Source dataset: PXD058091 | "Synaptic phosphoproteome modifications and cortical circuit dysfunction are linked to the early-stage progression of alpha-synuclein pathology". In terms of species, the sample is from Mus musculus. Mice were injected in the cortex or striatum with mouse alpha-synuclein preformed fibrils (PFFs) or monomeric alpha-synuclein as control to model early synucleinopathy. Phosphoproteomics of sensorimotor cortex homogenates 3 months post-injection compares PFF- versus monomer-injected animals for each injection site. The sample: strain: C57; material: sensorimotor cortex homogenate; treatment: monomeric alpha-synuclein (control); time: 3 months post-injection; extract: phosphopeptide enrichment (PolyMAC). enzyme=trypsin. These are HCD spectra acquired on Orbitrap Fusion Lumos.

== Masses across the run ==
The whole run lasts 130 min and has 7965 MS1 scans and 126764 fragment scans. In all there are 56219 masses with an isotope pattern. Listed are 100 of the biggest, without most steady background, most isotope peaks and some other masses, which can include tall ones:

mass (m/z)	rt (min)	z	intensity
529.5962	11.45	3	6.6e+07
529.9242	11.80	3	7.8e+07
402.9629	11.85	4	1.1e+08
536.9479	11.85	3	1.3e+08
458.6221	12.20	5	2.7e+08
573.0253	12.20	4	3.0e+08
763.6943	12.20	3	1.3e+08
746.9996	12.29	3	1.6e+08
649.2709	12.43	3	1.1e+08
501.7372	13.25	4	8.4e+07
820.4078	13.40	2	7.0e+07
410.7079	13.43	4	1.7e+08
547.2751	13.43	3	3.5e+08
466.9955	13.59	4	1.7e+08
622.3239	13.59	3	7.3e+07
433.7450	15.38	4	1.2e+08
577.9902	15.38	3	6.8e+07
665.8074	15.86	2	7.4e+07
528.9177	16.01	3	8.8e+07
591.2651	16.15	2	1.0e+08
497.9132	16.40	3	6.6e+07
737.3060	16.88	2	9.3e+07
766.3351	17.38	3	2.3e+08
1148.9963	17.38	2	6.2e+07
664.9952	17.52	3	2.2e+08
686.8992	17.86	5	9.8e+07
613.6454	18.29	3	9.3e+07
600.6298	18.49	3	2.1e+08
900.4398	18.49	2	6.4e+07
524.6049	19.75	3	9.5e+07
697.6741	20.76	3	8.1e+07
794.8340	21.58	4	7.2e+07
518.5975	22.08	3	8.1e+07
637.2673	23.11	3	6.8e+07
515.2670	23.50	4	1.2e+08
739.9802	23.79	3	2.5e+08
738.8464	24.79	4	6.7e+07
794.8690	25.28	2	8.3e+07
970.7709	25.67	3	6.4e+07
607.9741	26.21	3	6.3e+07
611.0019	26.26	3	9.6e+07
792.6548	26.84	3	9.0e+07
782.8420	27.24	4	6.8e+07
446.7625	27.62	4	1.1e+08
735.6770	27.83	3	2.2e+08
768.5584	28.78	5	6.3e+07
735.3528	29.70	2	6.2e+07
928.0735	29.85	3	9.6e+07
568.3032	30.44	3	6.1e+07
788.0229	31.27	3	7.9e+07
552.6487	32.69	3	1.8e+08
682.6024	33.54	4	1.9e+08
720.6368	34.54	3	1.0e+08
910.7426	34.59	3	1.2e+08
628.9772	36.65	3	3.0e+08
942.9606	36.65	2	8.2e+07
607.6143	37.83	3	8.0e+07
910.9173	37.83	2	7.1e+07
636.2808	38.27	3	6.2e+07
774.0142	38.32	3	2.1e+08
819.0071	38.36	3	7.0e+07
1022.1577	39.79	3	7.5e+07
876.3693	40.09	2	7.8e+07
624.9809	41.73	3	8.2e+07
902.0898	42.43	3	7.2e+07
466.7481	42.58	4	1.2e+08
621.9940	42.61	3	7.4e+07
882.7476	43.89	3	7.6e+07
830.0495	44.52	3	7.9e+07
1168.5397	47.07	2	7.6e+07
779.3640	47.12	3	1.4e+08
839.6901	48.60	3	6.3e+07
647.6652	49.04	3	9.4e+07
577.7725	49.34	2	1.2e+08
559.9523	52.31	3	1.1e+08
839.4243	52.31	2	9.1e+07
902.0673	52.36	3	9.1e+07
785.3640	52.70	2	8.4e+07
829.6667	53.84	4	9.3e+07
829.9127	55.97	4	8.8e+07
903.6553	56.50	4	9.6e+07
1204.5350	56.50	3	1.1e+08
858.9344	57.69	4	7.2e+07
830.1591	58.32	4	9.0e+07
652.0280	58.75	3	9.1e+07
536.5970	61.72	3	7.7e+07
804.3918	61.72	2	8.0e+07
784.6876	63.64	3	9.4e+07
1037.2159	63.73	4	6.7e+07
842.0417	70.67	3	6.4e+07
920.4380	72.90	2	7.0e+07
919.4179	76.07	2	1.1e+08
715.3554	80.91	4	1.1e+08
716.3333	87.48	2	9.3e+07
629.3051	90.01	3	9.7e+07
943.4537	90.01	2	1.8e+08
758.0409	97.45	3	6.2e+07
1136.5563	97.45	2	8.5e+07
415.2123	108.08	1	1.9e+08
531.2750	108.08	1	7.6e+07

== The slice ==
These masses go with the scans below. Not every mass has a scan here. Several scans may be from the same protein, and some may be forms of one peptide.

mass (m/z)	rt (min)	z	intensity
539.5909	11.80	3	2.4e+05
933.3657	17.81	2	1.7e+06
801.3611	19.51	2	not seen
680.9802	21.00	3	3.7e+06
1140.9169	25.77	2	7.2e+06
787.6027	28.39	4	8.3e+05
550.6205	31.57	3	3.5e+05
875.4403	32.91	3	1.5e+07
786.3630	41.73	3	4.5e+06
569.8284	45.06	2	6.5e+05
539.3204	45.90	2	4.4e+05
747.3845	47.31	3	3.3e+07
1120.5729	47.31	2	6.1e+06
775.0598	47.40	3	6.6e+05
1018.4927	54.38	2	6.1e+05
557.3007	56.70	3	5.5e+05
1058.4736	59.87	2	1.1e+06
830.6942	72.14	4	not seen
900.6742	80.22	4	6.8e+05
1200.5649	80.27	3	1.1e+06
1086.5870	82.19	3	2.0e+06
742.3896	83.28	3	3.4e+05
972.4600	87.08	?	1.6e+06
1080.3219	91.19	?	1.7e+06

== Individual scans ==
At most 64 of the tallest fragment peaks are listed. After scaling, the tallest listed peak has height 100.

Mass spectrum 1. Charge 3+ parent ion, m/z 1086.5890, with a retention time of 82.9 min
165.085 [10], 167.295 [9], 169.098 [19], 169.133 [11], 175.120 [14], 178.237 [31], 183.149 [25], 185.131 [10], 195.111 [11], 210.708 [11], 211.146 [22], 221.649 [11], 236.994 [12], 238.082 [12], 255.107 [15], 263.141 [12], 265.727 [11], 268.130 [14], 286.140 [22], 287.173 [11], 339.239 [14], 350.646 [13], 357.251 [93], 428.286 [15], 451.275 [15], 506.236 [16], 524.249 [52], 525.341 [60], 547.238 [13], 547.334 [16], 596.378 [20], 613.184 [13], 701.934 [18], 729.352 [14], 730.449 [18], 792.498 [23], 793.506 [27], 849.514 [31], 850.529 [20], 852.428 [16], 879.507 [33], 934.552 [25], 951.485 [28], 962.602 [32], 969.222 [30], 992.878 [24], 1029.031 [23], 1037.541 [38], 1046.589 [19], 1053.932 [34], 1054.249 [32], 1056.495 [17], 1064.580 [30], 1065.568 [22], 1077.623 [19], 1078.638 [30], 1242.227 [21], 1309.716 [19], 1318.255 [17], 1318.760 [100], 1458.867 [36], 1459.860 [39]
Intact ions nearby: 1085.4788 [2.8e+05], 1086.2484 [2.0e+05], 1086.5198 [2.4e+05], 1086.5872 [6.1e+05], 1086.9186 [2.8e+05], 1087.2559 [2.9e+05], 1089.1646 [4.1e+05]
Peptide call: GQS(ph)PTAPGPTKDQGAVLLGPVKDLGPVAPAPIK as its M+1 isotope
Confidence in the match: likely
Alternative assignments: GQSPT(ph)APGPTKDQGAVLLGPVKDLGPVAPAPIK as its M+1 isotope, unlikely
Protein: Microtubule-associated protein 6 (Map6, Q7TSJ2)
Fragment matches, assuming the first: {"255.11": "b3-H3PO4", "286.14": "int. DLG", "339.24": "y3-H2O", "357.25": "y3", "428.29": "y4", "524.25": "b6-H3PO4", "525.34": "y5", "596.38": "y6", "792.50": "y8", "793.51": "y8 isotope", "849.51": "y9", "962.60": "y10", "1077.62": "y11", "1318.26": "y27++", "1318.76": "y27++ isotope", "1458.87": "y15", "1459.86": "y15 isotope"}

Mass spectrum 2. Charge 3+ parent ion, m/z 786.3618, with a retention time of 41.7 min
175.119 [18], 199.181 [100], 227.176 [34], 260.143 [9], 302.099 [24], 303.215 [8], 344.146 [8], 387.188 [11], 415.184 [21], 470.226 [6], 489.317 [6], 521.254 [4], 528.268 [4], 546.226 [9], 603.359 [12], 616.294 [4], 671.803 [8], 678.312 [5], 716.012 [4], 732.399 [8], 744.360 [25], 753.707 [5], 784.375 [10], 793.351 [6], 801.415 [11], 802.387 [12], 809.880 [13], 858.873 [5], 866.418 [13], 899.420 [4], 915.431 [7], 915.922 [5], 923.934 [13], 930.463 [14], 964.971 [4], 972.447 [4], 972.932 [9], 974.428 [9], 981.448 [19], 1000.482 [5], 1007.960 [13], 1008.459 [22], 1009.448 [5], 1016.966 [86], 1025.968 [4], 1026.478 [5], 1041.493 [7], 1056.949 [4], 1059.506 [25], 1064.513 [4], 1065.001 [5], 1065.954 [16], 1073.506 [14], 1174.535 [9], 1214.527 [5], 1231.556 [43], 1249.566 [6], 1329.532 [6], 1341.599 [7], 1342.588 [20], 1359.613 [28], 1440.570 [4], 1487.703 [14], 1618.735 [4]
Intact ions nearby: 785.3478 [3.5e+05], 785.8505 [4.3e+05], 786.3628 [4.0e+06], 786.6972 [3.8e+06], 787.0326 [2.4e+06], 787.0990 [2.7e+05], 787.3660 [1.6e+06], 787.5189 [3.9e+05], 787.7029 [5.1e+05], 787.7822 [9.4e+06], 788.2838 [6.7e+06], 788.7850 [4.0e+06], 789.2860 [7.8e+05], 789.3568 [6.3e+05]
Peptide call: IIADDLMKQGDEES(ph)ENSVKR
Confidence in the match: confident
Protein: Adenylate cyclase type 9 (Adcy9, P51830)
Fragment matches: {"175.12": "y1", "199.18": "a2", "227.18": "b2", "260.14": "int. MK", "302.10": "int. ADD", "303.22": "y2", "344.15": "int. DDL", "415.18": "int. IADD", "489.32": "y4", "528.27": "b5", "603.36": "y5", "732.40": "y6", "744.36": "y13-H3PO4++", "753.71": "prec-H3PO4+++", "793.35": "y13++", "801.42": "y7-H3PO4", "809.88": "y14-H3PO4++", "858.87": "y14++", "866.42": "y15-H3PO4++", "923.93": "y16-H3PO4++", "930.46": "y8-H3PO4", "972.93": "y16++", "981.45": "y17-H3PO4++", "1016.97": "y18-H3PO4++", "1056.95": "y18-H2O++", "1059.51": "y9-H3PO4", "1065.95": "y18++", "1073.51": "y19-H3PO4++", "1174.54": "y10-H3PO4", "1231.56": "y11-H3PO4", "1329.53": "y11", "1359.61": "y12-H3PO4", "1440.57": "y12-NH3", "1487.70": "y13-H3PO4", "1618.74": "y14-H3PO4"}

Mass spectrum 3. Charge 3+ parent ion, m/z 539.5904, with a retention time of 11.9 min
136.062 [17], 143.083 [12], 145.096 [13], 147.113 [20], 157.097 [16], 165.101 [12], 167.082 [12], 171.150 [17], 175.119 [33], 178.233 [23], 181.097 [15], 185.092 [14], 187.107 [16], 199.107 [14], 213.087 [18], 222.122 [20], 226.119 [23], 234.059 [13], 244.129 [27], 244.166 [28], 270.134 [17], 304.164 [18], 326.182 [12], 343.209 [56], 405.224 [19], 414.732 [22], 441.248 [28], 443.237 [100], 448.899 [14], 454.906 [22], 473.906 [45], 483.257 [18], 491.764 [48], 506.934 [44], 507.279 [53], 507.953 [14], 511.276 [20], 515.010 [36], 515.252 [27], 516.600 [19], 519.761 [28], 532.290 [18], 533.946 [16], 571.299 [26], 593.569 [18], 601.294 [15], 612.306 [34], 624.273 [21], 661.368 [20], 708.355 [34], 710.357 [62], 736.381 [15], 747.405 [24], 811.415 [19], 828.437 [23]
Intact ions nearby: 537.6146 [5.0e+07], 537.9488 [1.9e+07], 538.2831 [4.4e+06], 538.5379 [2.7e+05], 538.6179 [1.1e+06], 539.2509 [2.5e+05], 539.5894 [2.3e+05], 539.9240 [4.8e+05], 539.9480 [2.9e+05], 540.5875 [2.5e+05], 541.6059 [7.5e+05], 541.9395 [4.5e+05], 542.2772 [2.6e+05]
Peptide call: VGS(ph)TENIKHQPGGGR
Confidence in the match: likely
Alternative assignments: VGST(ph)ENIKHQPGGGR, unlikely
Protein: Microtubule-associated protein 4 (Map4, P27546)
Fragment matches, assuming the first: {"157.10": "b2", "175.12": "y1", "222.12": "y5++", "226.12": "b3-H3PO4", "443.24": "y5", "506.93": "prec-H3PO4+++", "532.29": "y10++", "571.30": "y6", "708.36": "y7", "710.36": "y14-H3PO4++"}

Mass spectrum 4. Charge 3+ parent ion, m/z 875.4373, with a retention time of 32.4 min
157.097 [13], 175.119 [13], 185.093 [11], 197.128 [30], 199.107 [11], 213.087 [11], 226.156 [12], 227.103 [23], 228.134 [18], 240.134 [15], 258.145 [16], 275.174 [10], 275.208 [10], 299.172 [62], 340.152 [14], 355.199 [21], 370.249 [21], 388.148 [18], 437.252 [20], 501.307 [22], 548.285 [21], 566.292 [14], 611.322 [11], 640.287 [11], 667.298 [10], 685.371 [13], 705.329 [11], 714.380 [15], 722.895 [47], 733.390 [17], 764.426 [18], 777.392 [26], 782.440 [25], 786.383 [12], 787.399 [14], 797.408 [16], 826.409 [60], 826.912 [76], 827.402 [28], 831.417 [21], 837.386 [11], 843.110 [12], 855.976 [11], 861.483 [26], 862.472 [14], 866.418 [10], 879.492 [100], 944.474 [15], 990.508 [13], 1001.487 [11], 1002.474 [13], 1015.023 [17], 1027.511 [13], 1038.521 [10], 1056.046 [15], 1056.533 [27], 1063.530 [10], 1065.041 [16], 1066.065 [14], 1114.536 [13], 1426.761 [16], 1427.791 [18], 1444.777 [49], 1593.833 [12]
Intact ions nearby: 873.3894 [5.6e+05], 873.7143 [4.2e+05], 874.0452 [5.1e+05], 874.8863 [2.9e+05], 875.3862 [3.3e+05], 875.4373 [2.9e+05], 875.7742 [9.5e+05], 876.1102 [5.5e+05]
Peptide call: AAVGVTGNDITT(ph)PPNKEPPPSPEKK
Confidence in the match: likely
Alternative assignments: AAVGVTGNDIT(ph)TPPNKEPPPSPEKK, unlikely; AAVGVT(ph)GNDITTPPNKEPPPSPEKK, unlikely
Protein: Microtubule-associated protein 4 (Map4, P27546)
Fragment matches, assuming the first: {"228.13": "int. AVG", "240.13": "int. GVT-H2O", "258.15": "int. GVT", "275.21": "y2", "299.17": "b4", "355.20": "int. KEP", "388.15": "int. TGND", "437.25": "int. PPNK", "501.31": "y4", "566.29": "int. PPNKE", "714.38": "y13-NH3++", "722.90": "y13++", "764.43": "y7-H2O", "782.44": "y7", "861.48": "y8-H2O", "862.47": "y8-NH3", "879.49": "y8", "990.51": "y9-H2O", "1063.53": "y19++", "1065.04": "y20-H3PO4++", "1426.76": "y13-H2O", "1444.78": "y13"}

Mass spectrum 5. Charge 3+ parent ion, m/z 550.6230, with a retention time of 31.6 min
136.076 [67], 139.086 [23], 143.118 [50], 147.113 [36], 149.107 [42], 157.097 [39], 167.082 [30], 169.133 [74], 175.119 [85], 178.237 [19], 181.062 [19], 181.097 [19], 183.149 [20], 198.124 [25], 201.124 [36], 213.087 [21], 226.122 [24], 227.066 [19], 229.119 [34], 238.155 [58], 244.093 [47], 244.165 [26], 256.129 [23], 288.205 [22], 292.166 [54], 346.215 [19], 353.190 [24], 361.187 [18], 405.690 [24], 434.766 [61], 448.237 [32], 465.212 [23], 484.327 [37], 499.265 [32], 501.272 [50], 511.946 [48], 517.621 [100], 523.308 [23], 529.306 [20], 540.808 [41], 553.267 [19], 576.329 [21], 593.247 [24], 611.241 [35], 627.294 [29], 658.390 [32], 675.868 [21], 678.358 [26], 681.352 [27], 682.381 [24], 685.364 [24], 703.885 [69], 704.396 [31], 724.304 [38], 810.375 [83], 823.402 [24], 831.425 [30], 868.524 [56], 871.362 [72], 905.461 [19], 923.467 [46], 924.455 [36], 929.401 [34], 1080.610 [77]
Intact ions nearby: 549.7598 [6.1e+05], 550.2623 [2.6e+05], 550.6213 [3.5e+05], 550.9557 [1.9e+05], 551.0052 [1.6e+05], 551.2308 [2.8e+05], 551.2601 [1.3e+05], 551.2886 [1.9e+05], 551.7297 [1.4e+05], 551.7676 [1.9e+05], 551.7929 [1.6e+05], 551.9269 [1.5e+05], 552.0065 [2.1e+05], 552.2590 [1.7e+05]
Peptide call: DQGPTAPDPLKTQGPK
Confidence in the match: probable
Protein: Microtubule-associated protein 6 (Map6, Q7TSJ2)
Fragment matches: {"147.11": "y1", "227.07": "b2-NH3", "244.09": "b2", "244.17": "y2", "256.13": "int. GPT", "434.77": "y8++", "540.81": "y10++", "576.33": "y11++", "658.39": "y6", "703.89": "y14++", "868.52": "y8", "1080.61": "y10"}

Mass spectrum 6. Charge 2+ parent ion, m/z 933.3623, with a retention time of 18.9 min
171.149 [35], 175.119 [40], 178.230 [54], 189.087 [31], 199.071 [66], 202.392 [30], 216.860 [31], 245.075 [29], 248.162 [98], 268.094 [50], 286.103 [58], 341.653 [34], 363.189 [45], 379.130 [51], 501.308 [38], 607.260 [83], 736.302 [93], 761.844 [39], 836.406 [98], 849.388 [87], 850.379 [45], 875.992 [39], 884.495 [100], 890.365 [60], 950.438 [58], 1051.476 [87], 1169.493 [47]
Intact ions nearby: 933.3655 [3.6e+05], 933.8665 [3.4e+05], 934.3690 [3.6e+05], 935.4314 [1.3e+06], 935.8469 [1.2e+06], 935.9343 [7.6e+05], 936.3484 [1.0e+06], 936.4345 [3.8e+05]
Peptide call: ESSES(ph)TNTTIEDEDTK
Confidence in the match: possible
Alternative assignments: ES(ph)SESTNTTIEDEDTK, unlikely; ESS(ph)ESTNTTIEDEDTK, unlikely; ESSEST(ph)NTTIEDEDTK, unlikely
Protein: Calcium/calmodulin-dependent protein kinase type II subunit alpha (Camk2a, P11798)
Fragment matches, assuming the first: {"189.09": "a2", "199.07": "b2-H2O", "248.16": "y2", "286.10": "b3-H2O", "363.19": "y3", "607.26": "y5", "736.30": "y6", "849.39": "y7", "950.44": "y8", "1051.48": "y9"}

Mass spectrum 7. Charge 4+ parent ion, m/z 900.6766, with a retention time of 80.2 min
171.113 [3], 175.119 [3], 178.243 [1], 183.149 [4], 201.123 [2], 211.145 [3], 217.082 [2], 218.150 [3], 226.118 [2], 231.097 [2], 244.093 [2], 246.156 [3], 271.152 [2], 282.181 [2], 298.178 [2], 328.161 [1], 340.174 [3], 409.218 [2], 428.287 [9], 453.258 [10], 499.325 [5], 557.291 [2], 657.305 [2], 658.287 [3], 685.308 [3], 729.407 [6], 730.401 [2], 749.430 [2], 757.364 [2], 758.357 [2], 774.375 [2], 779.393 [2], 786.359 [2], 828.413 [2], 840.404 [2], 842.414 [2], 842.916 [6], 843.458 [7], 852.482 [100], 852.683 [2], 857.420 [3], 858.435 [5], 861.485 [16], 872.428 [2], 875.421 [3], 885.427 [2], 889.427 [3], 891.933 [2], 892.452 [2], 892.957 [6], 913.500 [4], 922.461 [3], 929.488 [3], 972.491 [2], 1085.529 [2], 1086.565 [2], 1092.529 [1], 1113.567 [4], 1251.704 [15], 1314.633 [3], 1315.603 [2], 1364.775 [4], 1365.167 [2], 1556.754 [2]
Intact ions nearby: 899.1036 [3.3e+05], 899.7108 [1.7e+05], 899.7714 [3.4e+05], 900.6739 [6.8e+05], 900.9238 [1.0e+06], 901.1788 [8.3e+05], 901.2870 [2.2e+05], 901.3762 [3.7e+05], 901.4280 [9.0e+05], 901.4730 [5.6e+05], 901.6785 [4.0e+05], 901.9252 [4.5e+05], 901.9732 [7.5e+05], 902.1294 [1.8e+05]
Peptide call: VAEFNNVTPLSEEEVTSVKDMS(ph)PSAETEAPLAK
Confidence in the match: probable
Protein: Microtubule-associated protein 4 (Map4, P27546)
Fragment matches: {"171.11": "b2", "201.12": "y2-NH3", "218.15": "y2", "428.29": "y4", "499.33": "y5", "557.29": "y11++", "657.31": "b6-H2O", "658.29": "b6-NH3", "729.41": "y7", "757.36": "b7-NH3", "774.38": "b7", "828.41": "y16-H3PO4++", "857.42": "b8-H2O", "875.42": "b8", "922.46": "y18-H3PO4++", "929.49": "y9", "972.49": "b9", "1113.57": "y11", "1556.75": "y15-H3PO4"}

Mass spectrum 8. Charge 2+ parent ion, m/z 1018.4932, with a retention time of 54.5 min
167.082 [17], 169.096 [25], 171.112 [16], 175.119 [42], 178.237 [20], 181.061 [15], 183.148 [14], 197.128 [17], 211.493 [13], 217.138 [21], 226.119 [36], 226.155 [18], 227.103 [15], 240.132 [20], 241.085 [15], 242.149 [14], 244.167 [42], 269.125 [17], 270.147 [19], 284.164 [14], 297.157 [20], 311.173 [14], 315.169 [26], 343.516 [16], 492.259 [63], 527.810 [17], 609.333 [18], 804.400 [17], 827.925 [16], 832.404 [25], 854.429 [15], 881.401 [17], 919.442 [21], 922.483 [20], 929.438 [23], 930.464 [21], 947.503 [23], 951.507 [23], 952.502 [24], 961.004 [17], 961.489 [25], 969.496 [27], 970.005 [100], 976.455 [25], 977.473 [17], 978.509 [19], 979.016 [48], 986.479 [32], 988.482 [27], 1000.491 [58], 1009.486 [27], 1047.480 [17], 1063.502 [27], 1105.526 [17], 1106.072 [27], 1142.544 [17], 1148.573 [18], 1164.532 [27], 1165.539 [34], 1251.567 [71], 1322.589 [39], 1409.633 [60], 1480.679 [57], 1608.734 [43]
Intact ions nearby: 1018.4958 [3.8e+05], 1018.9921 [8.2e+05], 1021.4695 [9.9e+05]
Peptide call: SGLGLGAASASTSGSGPADSVMR
Confidence in the match: confident
Protein: Microtubule-associated protein 6 (Map6, Q7TSJ2)
Fragment matches: {"175.12": "y1", "226.12": "int. GPA", "240.13": "b3-H2O", "242.15": "int. LGA", "297.16": "b4-H2O", "315.17": "b4", "492.26": "y4", "609.33": "b8-H2O", "832.40": "y8", "854.43": "b11-H2O", "881.40": "y20-NH3++", "919.44": "y9", "976.46": "y10", "1009.49": "prec-H2O++", "1063.50": "y11", "1164.53": "y12", "1165.54": "y12 isotope", "1251.57": "y13", "1322.59": "y14", "1409.63": "y15", "1480.68": "y16", "1608.73": "y18"}

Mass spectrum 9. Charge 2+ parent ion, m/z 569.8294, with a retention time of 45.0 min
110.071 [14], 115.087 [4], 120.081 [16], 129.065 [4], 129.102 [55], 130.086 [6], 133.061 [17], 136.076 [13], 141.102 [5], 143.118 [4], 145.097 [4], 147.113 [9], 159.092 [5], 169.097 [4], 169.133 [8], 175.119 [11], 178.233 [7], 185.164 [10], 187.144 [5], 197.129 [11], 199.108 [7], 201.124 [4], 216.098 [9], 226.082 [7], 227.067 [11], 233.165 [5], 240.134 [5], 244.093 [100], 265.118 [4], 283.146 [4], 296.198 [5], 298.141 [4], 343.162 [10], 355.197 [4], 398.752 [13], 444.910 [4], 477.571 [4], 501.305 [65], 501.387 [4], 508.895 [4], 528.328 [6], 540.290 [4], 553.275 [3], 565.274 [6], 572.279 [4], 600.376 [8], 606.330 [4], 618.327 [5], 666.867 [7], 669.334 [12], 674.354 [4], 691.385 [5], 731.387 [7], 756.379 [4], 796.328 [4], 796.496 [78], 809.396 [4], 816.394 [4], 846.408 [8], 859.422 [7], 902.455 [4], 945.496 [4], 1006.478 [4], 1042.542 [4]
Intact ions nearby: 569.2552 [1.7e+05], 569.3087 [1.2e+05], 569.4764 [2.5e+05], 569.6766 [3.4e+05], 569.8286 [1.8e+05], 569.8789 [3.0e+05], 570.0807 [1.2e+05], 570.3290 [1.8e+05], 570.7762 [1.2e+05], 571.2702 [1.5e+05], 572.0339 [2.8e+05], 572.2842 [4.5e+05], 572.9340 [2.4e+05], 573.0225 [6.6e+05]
Peptide call: DQVPVVPGSLK
Confidence in the match: confident
Protein: Microtubule-associated protein 6 (Map6, Q7TSJ2)
Fragment matches: {"129.10": "y1-H2O", "130.09": "y1-NH3", "147.11": "y1", "169.13": "int. VP-CO", "197.13": "int. VP", "201.12": "int. SL", "216.10": "a2", "226.08": "b2-H2O", "227.07": "b2-NH3", "244.09": "b2", "296.20": "int. VPV", "343.16": "b3", "355.20": "int. PGSL", "398.75": "y8++", "501.31": "y5", "600.38": "y6", "796.50": "y8"}

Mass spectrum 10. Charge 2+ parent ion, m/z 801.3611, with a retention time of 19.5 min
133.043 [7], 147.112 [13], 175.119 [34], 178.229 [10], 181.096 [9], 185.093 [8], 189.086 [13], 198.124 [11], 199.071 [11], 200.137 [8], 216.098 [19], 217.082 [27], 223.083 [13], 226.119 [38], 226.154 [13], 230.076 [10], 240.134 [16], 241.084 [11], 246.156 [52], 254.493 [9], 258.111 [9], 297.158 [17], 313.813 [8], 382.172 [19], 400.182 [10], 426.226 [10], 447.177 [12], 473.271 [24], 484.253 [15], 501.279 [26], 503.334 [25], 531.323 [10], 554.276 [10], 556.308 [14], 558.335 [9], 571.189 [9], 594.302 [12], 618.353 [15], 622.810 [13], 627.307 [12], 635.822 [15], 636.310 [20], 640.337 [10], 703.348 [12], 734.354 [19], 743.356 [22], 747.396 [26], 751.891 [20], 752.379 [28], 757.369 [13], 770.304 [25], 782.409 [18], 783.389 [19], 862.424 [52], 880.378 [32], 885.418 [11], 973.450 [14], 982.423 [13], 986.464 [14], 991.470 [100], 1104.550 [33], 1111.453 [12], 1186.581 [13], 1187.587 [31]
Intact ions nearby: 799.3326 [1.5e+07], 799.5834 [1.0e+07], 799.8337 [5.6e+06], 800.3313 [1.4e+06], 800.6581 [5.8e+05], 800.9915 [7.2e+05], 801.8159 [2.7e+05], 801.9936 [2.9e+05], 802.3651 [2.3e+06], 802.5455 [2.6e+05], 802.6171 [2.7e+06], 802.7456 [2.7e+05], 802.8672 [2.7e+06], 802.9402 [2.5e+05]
Peptide call: TNTT(ph)IEDEDTKVR
Confidence in the match: probable
Protein: Calcium/calmodulin-dependent protein kinase type II subunit alpha (Camk2a, P11798)
Fragment matches: {"175.12": "y1", "199.07": "b2-NH3", "216.10": "b2", "400.18": "b4-H3PO4", "503.33": "y4", "594.30": "y10-H3PO4++", "618.35": "y5", "747.40": "y6", "752.38": "prec-H3PO4++", "862.42": "y7", "973.45": "y8-H2O", "991.47": "y8", "1104.55": "y9", "1187.59": "y10-H3PO4"}

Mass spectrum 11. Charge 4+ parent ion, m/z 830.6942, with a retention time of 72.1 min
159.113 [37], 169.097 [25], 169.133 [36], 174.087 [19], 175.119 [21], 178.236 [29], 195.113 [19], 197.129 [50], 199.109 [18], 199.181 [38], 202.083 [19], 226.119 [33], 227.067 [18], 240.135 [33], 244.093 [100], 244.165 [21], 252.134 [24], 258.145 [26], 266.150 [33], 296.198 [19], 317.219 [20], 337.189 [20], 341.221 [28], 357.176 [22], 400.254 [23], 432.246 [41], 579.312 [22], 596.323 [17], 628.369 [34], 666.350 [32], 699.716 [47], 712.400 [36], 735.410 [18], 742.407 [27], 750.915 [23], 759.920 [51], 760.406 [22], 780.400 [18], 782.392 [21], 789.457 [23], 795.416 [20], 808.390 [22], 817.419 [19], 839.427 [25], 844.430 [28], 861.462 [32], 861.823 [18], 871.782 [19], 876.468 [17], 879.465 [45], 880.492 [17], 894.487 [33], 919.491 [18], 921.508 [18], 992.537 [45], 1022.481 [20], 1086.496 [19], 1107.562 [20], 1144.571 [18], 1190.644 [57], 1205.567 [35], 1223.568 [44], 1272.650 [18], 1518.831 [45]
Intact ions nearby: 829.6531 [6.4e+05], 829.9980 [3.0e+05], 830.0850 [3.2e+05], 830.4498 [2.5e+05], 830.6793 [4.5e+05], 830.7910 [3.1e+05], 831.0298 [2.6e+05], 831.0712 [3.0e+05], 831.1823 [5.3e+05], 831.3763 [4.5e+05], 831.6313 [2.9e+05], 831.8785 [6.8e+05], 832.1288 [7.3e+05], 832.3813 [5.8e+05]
Peptide call: no confident match

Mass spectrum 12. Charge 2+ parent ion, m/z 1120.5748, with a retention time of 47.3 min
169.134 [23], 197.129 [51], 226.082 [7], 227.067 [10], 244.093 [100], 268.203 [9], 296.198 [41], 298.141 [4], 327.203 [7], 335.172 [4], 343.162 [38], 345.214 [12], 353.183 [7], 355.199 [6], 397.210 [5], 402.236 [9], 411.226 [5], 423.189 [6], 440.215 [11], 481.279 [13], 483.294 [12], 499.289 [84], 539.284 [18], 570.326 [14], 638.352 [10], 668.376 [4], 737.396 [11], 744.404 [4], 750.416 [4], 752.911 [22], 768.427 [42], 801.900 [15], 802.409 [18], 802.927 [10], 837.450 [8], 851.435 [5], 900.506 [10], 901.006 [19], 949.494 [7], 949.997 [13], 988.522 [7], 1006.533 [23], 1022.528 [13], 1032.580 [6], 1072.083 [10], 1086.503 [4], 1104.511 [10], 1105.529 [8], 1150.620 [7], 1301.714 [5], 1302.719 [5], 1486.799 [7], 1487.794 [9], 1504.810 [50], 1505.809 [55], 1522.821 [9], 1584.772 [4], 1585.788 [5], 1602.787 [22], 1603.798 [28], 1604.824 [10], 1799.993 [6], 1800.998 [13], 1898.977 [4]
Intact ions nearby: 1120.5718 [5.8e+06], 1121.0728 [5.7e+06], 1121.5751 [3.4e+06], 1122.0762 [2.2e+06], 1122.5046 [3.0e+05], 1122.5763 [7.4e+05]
Against scan 9, this peptide measures about 1101.49 Da heavier. The peaks in common include scan 9's b2 and b3. Moved by the same mass, divided by the ion's charge: scan 9's y5 to 1602.79 (y16 here), y8++ to 949.49 (y19++ here).
Peptide call: DQVPVVPGSLKGQS(ph)PTAPGPTK
Confidence in the match: confident
Protein: Microtubule-associated protein 6 (Map6, Q7TSJ2)
Fragment matches: {"169.13": "int. VP-CO", "197.13": "int. VP", "226.08": "b2-H2O", "227.07": "b2-NH3", "244.09": "b2", "296.20": "int. VPV", "327.20": "y3-H2O", "343.16": "b3", "345.21": "y3", "353.18": "int. PGPT", "355.20": "int. PGSL", "402.24": "y4", "423.19": "b4-NH3", "440.22": "b4", "481.28": "y5-H2O", "483.29": "int. PGSLK", "499.29": "y5", "539.28": "b5", "570.33": "y6", "638.35": "b6", "750.42": "y8-H2O", "752.91": "y16-H3PO4++", "768.43": "y8", "801.90": "y16++", "802.41": "y16++ isotope", "837.45": "y9-H3PO4", "851.44": "y17++", "900.51": "y19-H3PO4++", "901.01": "y19-H3PO4++ isotope", "949.49": "y19++", "950.00": "y19++ isotope", "1022.53": "y11-H3PO4", "1150.62": "y12-H3PO4", "1504.81": "y16-H3PO4", "1505.81": "y16-H3PO4 isotope", "1584.77": "y16-H2O", "1585.79": "y16-H2O isotope", "1602.79": "y16", "1603.80": "y16 isotope", "1799.99": "y19-H3PO4", "1801.00": "y19-H3PO4 isotope"}

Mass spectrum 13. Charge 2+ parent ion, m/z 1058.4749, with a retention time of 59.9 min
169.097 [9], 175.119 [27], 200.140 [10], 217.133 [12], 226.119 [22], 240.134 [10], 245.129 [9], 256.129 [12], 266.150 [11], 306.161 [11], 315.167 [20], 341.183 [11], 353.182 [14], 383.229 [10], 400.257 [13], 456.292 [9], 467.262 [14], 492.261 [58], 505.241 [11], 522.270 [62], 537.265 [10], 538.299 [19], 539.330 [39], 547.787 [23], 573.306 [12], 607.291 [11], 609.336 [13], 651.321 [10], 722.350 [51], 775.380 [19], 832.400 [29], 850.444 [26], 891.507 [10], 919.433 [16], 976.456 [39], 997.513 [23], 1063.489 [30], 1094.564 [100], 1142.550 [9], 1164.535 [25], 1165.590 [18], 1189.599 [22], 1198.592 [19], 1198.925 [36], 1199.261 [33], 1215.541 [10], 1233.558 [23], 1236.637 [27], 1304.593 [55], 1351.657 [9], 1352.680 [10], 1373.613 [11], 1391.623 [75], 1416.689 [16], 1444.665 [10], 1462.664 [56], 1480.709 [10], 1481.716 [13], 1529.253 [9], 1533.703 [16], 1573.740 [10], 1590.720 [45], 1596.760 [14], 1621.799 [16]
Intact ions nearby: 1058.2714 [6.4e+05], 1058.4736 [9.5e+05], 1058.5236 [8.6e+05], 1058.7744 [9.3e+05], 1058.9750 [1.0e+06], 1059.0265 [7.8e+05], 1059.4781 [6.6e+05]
Against scan 8, the neutral mass is about 79.96 Da heavier. Shared peaks include scan 8's b4, y1, y4, y8, y9, y10, y11 and y12.
Peptide call: SGLGLGAASAS(ph)TSGSGPADSVMR
Confidence in the match: confident
Protein: Microtubule-associated protein 6 (Map6, Q7TSJ2)
Fragment matches: {"169.10": "int. PA", "175.12": "y1", "226.12": "int. GPA", "240.13": "b3-H2O", "306.16": "y2", "315.17": "b4", "467.26": "b6-H2O", "492.26": "y4", "538.30": "b7-H2O", "607.29": "y5", "609.34": "b8-H2O", "775.38": "y7", "832.40": "y8", "919.43": "y9", "976.46": "y10", "1063.49": "y11", "1164.54": "y12", "1233.56": "y13-H3PO4", "1304.59": "y14-H3PO4", "1391.62": "y15-H3PO4", "1462.66": "y16-H3PO4", "1533.70": "y17-H3PO4", "1590.72": "y18-H3PO4"}

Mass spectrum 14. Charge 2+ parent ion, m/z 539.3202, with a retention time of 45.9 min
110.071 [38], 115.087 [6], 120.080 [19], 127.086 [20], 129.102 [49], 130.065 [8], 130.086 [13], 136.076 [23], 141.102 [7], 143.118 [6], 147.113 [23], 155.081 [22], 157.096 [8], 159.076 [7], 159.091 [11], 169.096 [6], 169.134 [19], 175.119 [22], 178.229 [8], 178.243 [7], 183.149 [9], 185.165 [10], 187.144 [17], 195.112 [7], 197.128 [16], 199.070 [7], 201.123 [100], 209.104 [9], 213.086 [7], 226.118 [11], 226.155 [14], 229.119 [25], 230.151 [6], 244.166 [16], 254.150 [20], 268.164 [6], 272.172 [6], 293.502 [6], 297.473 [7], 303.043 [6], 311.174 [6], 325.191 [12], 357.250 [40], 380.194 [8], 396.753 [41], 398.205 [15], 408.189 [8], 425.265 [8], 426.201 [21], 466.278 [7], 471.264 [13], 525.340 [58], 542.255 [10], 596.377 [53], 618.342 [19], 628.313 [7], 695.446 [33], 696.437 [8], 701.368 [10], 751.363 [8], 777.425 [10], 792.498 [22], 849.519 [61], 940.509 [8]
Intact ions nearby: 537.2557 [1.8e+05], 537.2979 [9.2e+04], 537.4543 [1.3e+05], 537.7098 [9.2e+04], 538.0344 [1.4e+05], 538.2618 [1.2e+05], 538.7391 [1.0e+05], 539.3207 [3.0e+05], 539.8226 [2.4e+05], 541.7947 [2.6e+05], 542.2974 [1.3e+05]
Peptide call: DLGPVAPAPIK
Confidence in the match: confident
Protein: Microtubule-associated protein 6 (Map6, Q7TSJ2)
Fragment matches: {"127.09": "int. GP-CO", "129.10": "y1-H2O", "130.09": "y1-NH3", "141.10": "int. AP-CO", "147.11": "y1", "155.08": "int. GP", "169.10": "int. AP", "169.13": "int. PV-CO", "197.13": "int. PV", "201.12": "a2", "229.12": "b2", "254.15": "int. GPV", "268.16": "int. LGP", "357.25": "y3", "396.75": "y8++", "425.27": "y9++", "525.34": "y5", "596.38": "y6", "695.45": "y7", "792.50": "y8", "849.52": "y9"}

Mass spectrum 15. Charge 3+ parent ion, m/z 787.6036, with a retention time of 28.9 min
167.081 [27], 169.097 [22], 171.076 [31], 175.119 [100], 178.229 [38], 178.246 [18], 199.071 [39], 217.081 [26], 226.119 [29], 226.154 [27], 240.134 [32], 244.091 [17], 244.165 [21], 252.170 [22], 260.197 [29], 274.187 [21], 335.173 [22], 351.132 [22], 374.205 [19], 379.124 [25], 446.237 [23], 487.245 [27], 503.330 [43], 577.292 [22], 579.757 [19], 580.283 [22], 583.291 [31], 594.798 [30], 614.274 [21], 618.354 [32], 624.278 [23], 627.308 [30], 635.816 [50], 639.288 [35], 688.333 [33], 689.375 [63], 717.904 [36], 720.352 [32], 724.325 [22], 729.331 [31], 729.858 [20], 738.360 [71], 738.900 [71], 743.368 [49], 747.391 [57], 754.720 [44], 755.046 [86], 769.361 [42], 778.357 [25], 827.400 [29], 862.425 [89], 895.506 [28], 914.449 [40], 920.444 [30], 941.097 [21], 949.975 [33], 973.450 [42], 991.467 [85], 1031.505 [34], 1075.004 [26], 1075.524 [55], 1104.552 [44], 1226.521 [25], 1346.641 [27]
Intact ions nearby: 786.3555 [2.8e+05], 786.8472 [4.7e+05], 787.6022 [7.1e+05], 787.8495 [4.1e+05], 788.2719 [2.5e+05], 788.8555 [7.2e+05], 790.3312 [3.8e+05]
Peptide call: ESS(ph)ES(ph)T(ph)NT(ph)TIEDEDTKVR
Confidence in the match: unlikely
Alternative assignments: ES(ph)S(ph)ES(ph)T(ph)NTTIEDEDTKVR, unlikely; ESS(ph)ES(ph)T(ph)NTT(ph)IEDEDTKVR, unlikely; ES(ph)SES(ph)T(ph)NT(ph)TIEDEDTKVR, unlikely
Protein: Calcium/calmodulin-dependent protein kinase type II subunit alpha (Camk2a, P11798), if the peptide is right
Fragment matches, assuming the first: {"175.12": "y1", "199.07": "b2-H2O", "217.08": "b2", "252.17": "y4++", "274.19": "y2", "374.21": "y6++", "503.33": "y4", "594.80": "y10-NH3++", "618.35": "y5", "747.39": "y6", "862.43": "y7", "973.45": "y8-H2O", "991.47": "y8", "1104.55": "y9"}

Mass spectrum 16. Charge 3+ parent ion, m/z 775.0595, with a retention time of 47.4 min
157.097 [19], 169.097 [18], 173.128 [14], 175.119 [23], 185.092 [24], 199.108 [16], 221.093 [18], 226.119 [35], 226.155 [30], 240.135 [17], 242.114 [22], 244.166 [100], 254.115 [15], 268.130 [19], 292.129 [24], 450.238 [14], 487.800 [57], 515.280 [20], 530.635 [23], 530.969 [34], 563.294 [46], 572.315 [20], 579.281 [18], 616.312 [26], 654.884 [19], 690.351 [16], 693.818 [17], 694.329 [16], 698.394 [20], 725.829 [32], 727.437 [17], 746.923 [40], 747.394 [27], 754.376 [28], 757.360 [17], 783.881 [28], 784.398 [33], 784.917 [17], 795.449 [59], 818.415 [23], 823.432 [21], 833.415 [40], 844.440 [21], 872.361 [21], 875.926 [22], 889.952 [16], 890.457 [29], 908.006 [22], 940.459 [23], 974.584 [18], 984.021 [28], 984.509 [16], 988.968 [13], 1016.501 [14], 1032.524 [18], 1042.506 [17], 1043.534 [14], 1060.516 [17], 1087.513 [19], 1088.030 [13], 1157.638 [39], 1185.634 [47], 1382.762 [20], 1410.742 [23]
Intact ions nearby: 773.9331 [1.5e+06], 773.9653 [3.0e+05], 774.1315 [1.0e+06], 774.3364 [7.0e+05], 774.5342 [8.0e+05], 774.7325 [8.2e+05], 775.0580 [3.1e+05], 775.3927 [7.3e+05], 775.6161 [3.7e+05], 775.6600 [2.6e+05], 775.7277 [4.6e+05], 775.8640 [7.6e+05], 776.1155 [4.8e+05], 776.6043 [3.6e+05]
Peptide call: ATSPSTLVSTGPSSRS(ph)PATTLPK
Confidence in the match: possible
Alternative assignments: ATSPSTLVSTGPSS(ph)RSPATTLPK, unlikely; ATSPSTLVS(ph)TGPSSRSPATTLPK, unlikely; ATSPSTLVST(ph)GPSSRSPATTLPK, unlikely
Protein: Microtubule-associated protein 4 (Map4, P27546), if the peptide is right
Fragment matches, assuming the first: {"226.16": "y2-H2O", "242.11": "b3-H2O", "244.17": "y2", "727.44": "y7", "783.88": "y15++", "833.42": "y16++", "844.44": "b9", "889.95": "y17++", "890.46": "y17++ isotope", "984.51": "b11-H2O", "1032.52": "y20++"}

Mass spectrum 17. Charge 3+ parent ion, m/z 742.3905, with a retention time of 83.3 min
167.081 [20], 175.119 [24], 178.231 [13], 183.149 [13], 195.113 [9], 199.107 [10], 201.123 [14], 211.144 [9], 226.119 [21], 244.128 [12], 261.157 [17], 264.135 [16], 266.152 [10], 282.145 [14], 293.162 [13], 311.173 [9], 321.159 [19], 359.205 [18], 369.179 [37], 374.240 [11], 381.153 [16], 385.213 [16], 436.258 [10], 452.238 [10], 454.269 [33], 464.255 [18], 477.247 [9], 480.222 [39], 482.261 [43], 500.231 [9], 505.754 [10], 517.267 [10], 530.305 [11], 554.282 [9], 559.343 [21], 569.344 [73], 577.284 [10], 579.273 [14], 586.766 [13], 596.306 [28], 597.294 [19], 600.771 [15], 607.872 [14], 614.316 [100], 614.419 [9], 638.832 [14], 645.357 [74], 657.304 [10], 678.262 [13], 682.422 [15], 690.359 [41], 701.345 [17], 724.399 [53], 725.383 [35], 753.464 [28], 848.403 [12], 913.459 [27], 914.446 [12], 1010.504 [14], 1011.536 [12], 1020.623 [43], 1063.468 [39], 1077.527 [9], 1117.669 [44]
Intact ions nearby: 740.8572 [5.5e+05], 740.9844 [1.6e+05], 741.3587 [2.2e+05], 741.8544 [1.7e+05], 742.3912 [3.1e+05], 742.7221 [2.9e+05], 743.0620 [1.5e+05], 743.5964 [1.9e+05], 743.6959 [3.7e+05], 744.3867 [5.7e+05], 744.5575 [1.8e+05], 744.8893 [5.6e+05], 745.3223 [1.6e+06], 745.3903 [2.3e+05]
Peptide call: ADHGVPLPGS(ph)PPPAVALPLPSR
Confidence in the match: confident
Protein: Ubiquitin carboxyl-terminal hydrolase 21 (Usp21, Q9QZL6)
Fragment matches: {"175.12": "y1", "266.15": "int. PPA", "359.21": "y3", "381.15": "b4", "436.26": "int. PPAVA", "480.22": "b5", "505.75": "b11-H3PO4++", "554.28": "b12-H3PO4++", "559.34": "y11++", "569.34": "y5", "607.87": "y12++", "682.42": "y6", "690.36": "b7", "753.46": "y7", "913.46": "b10-H3PO4", "1010.50": "b11-H3PO4", "1011.54": "y20-NH3++", "1020.62": "y10", "1117.67": "y11"}

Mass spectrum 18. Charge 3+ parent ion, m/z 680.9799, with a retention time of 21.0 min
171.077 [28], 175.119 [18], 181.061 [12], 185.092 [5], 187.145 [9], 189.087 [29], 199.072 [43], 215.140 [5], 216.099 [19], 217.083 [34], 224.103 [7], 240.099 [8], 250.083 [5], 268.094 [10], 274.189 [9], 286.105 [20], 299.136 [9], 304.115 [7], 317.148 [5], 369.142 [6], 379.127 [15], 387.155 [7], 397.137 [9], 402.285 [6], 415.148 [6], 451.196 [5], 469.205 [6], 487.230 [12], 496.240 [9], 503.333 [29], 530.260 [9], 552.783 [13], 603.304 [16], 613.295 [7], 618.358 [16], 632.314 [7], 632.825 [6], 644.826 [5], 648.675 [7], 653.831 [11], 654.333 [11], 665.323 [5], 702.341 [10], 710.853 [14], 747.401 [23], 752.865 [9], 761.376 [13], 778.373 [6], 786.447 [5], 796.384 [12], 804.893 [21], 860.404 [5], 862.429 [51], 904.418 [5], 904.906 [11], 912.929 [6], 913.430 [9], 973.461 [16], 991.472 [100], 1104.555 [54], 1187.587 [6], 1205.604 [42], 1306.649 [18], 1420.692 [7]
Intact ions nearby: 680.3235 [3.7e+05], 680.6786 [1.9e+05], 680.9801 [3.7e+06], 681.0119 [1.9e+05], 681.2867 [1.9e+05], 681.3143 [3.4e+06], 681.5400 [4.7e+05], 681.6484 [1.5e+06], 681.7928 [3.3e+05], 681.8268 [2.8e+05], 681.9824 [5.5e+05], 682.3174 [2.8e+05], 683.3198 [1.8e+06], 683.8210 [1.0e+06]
Against scan 10, the neutral mass is about 439.21 Da heavier. Shared peaks include scan 10's y1, y4, y5, y6, y7, y8 and y9.
Peptide call: ESSESTNTTIEDEDTKVR
Confidence in the match: confident
Protein: Calcium/calmodulin-dependent protein kinase type II subunit alpha (Camk2a, P11798)
Fragment matches: {"175.12": "y1", "187.15": "int. TI-CO", "189.09": "a2", "199.07": "b2-H2O", "215.14": "int. TI", "216.10": "int. TN", "217.08": "b2", "274.19": "y2", "286.11": "b3-H2O", "299.14": "int. TNT-H2O", "304.12": "b3", "317.15": "int. TNT", "402.29": "y3", "415.15": "b4-H2O", "487.23": "y8-H2O++", "496.24": "y8++", "503.33": "y4", "552.78": "y9++", "603.30": "y10++", "618.36": "y5", "644.83": "y11-H2O++", "653.83": "y11++", "654.33": "y11++ isotope", "702.34": "y12-NH3++", "710.85": "y12++", "747.40": "y6", "752.87": "y13-NH3++", "761.38": "y13++", "796.38": "y14-NH3++", "804.89": "y14++", "860.40": "y15-H2O++", "862.43": "y7", "904.42": "y16-NH3++", "912.93": "y16++", "913.43": "y16++ isotope", "973.46": "y8-H2O", "991.47": "y8", "1104.56": "y9", "1187.59": "y10-H2O", "1205.60": "y10", "1306.65": "y11", "1420.69": "y12"}

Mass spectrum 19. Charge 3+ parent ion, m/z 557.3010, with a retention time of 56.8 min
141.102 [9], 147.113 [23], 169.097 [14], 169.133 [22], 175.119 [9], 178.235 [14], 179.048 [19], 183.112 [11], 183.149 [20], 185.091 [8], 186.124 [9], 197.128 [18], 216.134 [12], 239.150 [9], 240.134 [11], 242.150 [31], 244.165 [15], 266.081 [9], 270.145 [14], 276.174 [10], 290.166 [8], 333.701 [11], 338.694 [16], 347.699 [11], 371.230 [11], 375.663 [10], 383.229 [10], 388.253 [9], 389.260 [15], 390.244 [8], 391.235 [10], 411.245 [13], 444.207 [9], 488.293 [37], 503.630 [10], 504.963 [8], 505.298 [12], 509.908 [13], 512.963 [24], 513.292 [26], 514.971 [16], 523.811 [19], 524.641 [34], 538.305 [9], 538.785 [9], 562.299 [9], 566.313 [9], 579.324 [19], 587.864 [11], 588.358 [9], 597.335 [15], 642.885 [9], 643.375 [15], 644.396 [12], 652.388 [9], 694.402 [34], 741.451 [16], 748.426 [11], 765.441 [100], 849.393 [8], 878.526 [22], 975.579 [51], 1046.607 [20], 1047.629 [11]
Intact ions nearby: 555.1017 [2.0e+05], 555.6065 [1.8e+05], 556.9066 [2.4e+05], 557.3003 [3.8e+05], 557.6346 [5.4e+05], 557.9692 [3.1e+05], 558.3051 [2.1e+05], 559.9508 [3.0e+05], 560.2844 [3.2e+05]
Peptide call: S(ph)SIQKAPIAFRPFK
Confidence in the match: possible
Alternative assignments: SS(ph)IQKAPIAFRPFK, unlikely
Protein: Adenylate cyclase type 9 (Adcy9, P51830)
Fragment matches, assuming the first: {"141.10": "int. AP-CO", "147.11": "y1", "169.10": "int. AP", "242.15": "int. IQ", "270.15": "b3-H3PO4", "391.24": "y3", "488.29": "y8++", "513.29": "b10-H3PO4++", "523.81": "y9++", "524.64": "prec-H3PO4+++", "587.86": "y10++", "597.34": "b6-H3PO4", "643.38": "y11-NH3++", "694.40": "y5", "765.44": "y6", "878.53": "y7", "975.58": "y8", "1046.61": "y9"}

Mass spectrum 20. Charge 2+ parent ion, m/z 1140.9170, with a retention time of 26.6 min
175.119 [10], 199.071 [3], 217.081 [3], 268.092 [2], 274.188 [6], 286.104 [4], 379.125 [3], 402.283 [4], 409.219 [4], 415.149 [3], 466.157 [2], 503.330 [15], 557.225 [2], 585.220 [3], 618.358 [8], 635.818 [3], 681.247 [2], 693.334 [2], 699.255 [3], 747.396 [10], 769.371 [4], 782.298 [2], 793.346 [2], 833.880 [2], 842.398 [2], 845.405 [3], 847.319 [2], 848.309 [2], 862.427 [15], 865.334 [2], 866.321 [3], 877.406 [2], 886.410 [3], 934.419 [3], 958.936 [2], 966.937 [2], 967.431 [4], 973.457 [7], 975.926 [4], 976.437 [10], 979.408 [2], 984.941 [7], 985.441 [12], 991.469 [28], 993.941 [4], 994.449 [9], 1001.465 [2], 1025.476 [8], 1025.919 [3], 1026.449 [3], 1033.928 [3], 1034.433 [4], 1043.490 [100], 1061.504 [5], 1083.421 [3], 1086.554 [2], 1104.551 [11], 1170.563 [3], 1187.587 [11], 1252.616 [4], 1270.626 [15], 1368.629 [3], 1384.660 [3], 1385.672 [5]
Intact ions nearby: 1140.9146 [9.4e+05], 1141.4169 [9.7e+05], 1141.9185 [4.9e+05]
Peptide call: ESS(ph)ES(ph)TNTT(ph)IEDEDTKVR
Confidence in the match: unlikely
Alternative assignments: ESS(ph)EST(ph)NTT(ph)IEDEDTKVR, unlikely; ESS(ph)ES(ph)TNT(ph)TIEDEDTKVR, unlikely; ES(ph)SES(ph)TNTT(ph)IEDEDTKVR, unlikely
Protein: Calcium/calmodulin-dependent protein kinase type II subunit alpha (Camk2a, P11798), if the peptide is right
Fragment matches, assuming the first: {"175.12": "y1", "199.07": "b2-H2O", "217.08": "b2", "274.19": "y2", "286.10": "b3-H3PO4", "402.28": "y3", "415.15": "b4-H3PO4", "503.33": "y4", "618.36": "y5", "747.40": "y6", "845.41": "y7-NH3", "862.43": "y7", "973.46": "y8-H2O", "991.47": "y8", "1104.55": "y9", "1187.59": "y10-H3PO4"}

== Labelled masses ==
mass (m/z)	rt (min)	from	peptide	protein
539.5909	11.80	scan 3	VGS(ph)TENIKHQPGGGR (site uncertain)	Map4
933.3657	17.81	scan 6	ESSES(ph)TNTTIEDEDTK (site uncertain)	Camk2a
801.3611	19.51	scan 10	TNTT(ph)IEDEDTKVR	Camk2a
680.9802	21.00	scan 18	ESSESTNTTIEDEDTKVR	Camk2a
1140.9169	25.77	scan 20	ESS(ph)ES(ph)TNTT(ph)IEDEDTKVR (only a guess)	Camk2a, if the peptide is right
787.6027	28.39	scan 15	ESS(ph)ES(ph)T(ph)NT(ph)TIEDEDTKVR (only a guess)	Camk2a, if the peptide is right
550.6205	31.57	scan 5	DQGPTAPDPLKTQGPK	Map6
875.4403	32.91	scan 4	AAVGVTGNDITT(ph)PPNKEPPPSPEKK (site uncertain)	Map4
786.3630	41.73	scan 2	IIADDLMKQGDEES(ph)ENSVKR	Adcy9
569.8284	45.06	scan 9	DQVPVVPGSLK	Map6
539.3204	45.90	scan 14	DLGPVAPAPIK	Map6
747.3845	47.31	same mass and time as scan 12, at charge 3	DQVPVVPGSLKGQS(ph)PTAPGPTK	Map6
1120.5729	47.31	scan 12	DQVPVVPGSLKGQS(ph)PTAPGPTK	Map6
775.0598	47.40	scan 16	ATSPSTLVSTGPSSRS(ph)PATTLPK (uncertain)	Map4, if the peptide is right
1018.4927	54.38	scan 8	SGLGLGAASASTSGSGPADSVMR	Map6
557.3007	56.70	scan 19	S(ph)SIQKAPIAFRPFK (site uncertain)	Adcy9
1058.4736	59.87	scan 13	SGLGLGAASAS(ph)TSGSGPADSVMR	Map6
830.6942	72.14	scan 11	no label	-
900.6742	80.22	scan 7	VAEFNNVTPLSEEEVTSVKDMS(ph)PSAETEAPLAK	Map4
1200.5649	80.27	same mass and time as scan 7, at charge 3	VAEFNNVTPLSEEEVTSVKDMS(ph)PSAETEAPLAK	Map4
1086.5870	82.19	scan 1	GQS(ph)PTAPGPTKDQGAVLLGPVKDLGPVAPAPIK as its M+1 isotope (site uncertain)	Map6
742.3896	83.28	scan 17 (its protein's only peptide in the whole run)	ADHGVPLPGS(ph)PPPAVALPLPSR	Usp21 (rests on one peptide)
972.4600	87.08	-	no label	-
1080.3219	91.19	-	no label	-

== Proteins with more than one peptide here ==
- Scans 1, 5, 8, 9, 12, 13 and 14: 6 peptides of Microtubule-associated protein 6 (Map6, Q7TSJ2). These scans cover residues 98-120, 619-662 and 863-878 of its 906 residues.
- Scans 2 and 19: 2 peptides of Adenylate cyclase type 9 (Adcy9, P51830). These scans cover residues 341-360 and 373-386 of its 1353 residues.
- Scans 3, 4 and 7: 3 peptides of Microtubule-associated protein 4 (Map4, P27546). These scans cover residues 496-528, 647-671 and 912-926 of its 1125 residues. Scan 16 may belong here too.
- Scans 6, 10 and 18: 3 peptides of Calcium/calmodulin-dependent protein kinase type II subunit alpha (Camk2a, P11798). These scans cover residues 329-346 of its 478 residues. Scans 15 and 20 may belong here too.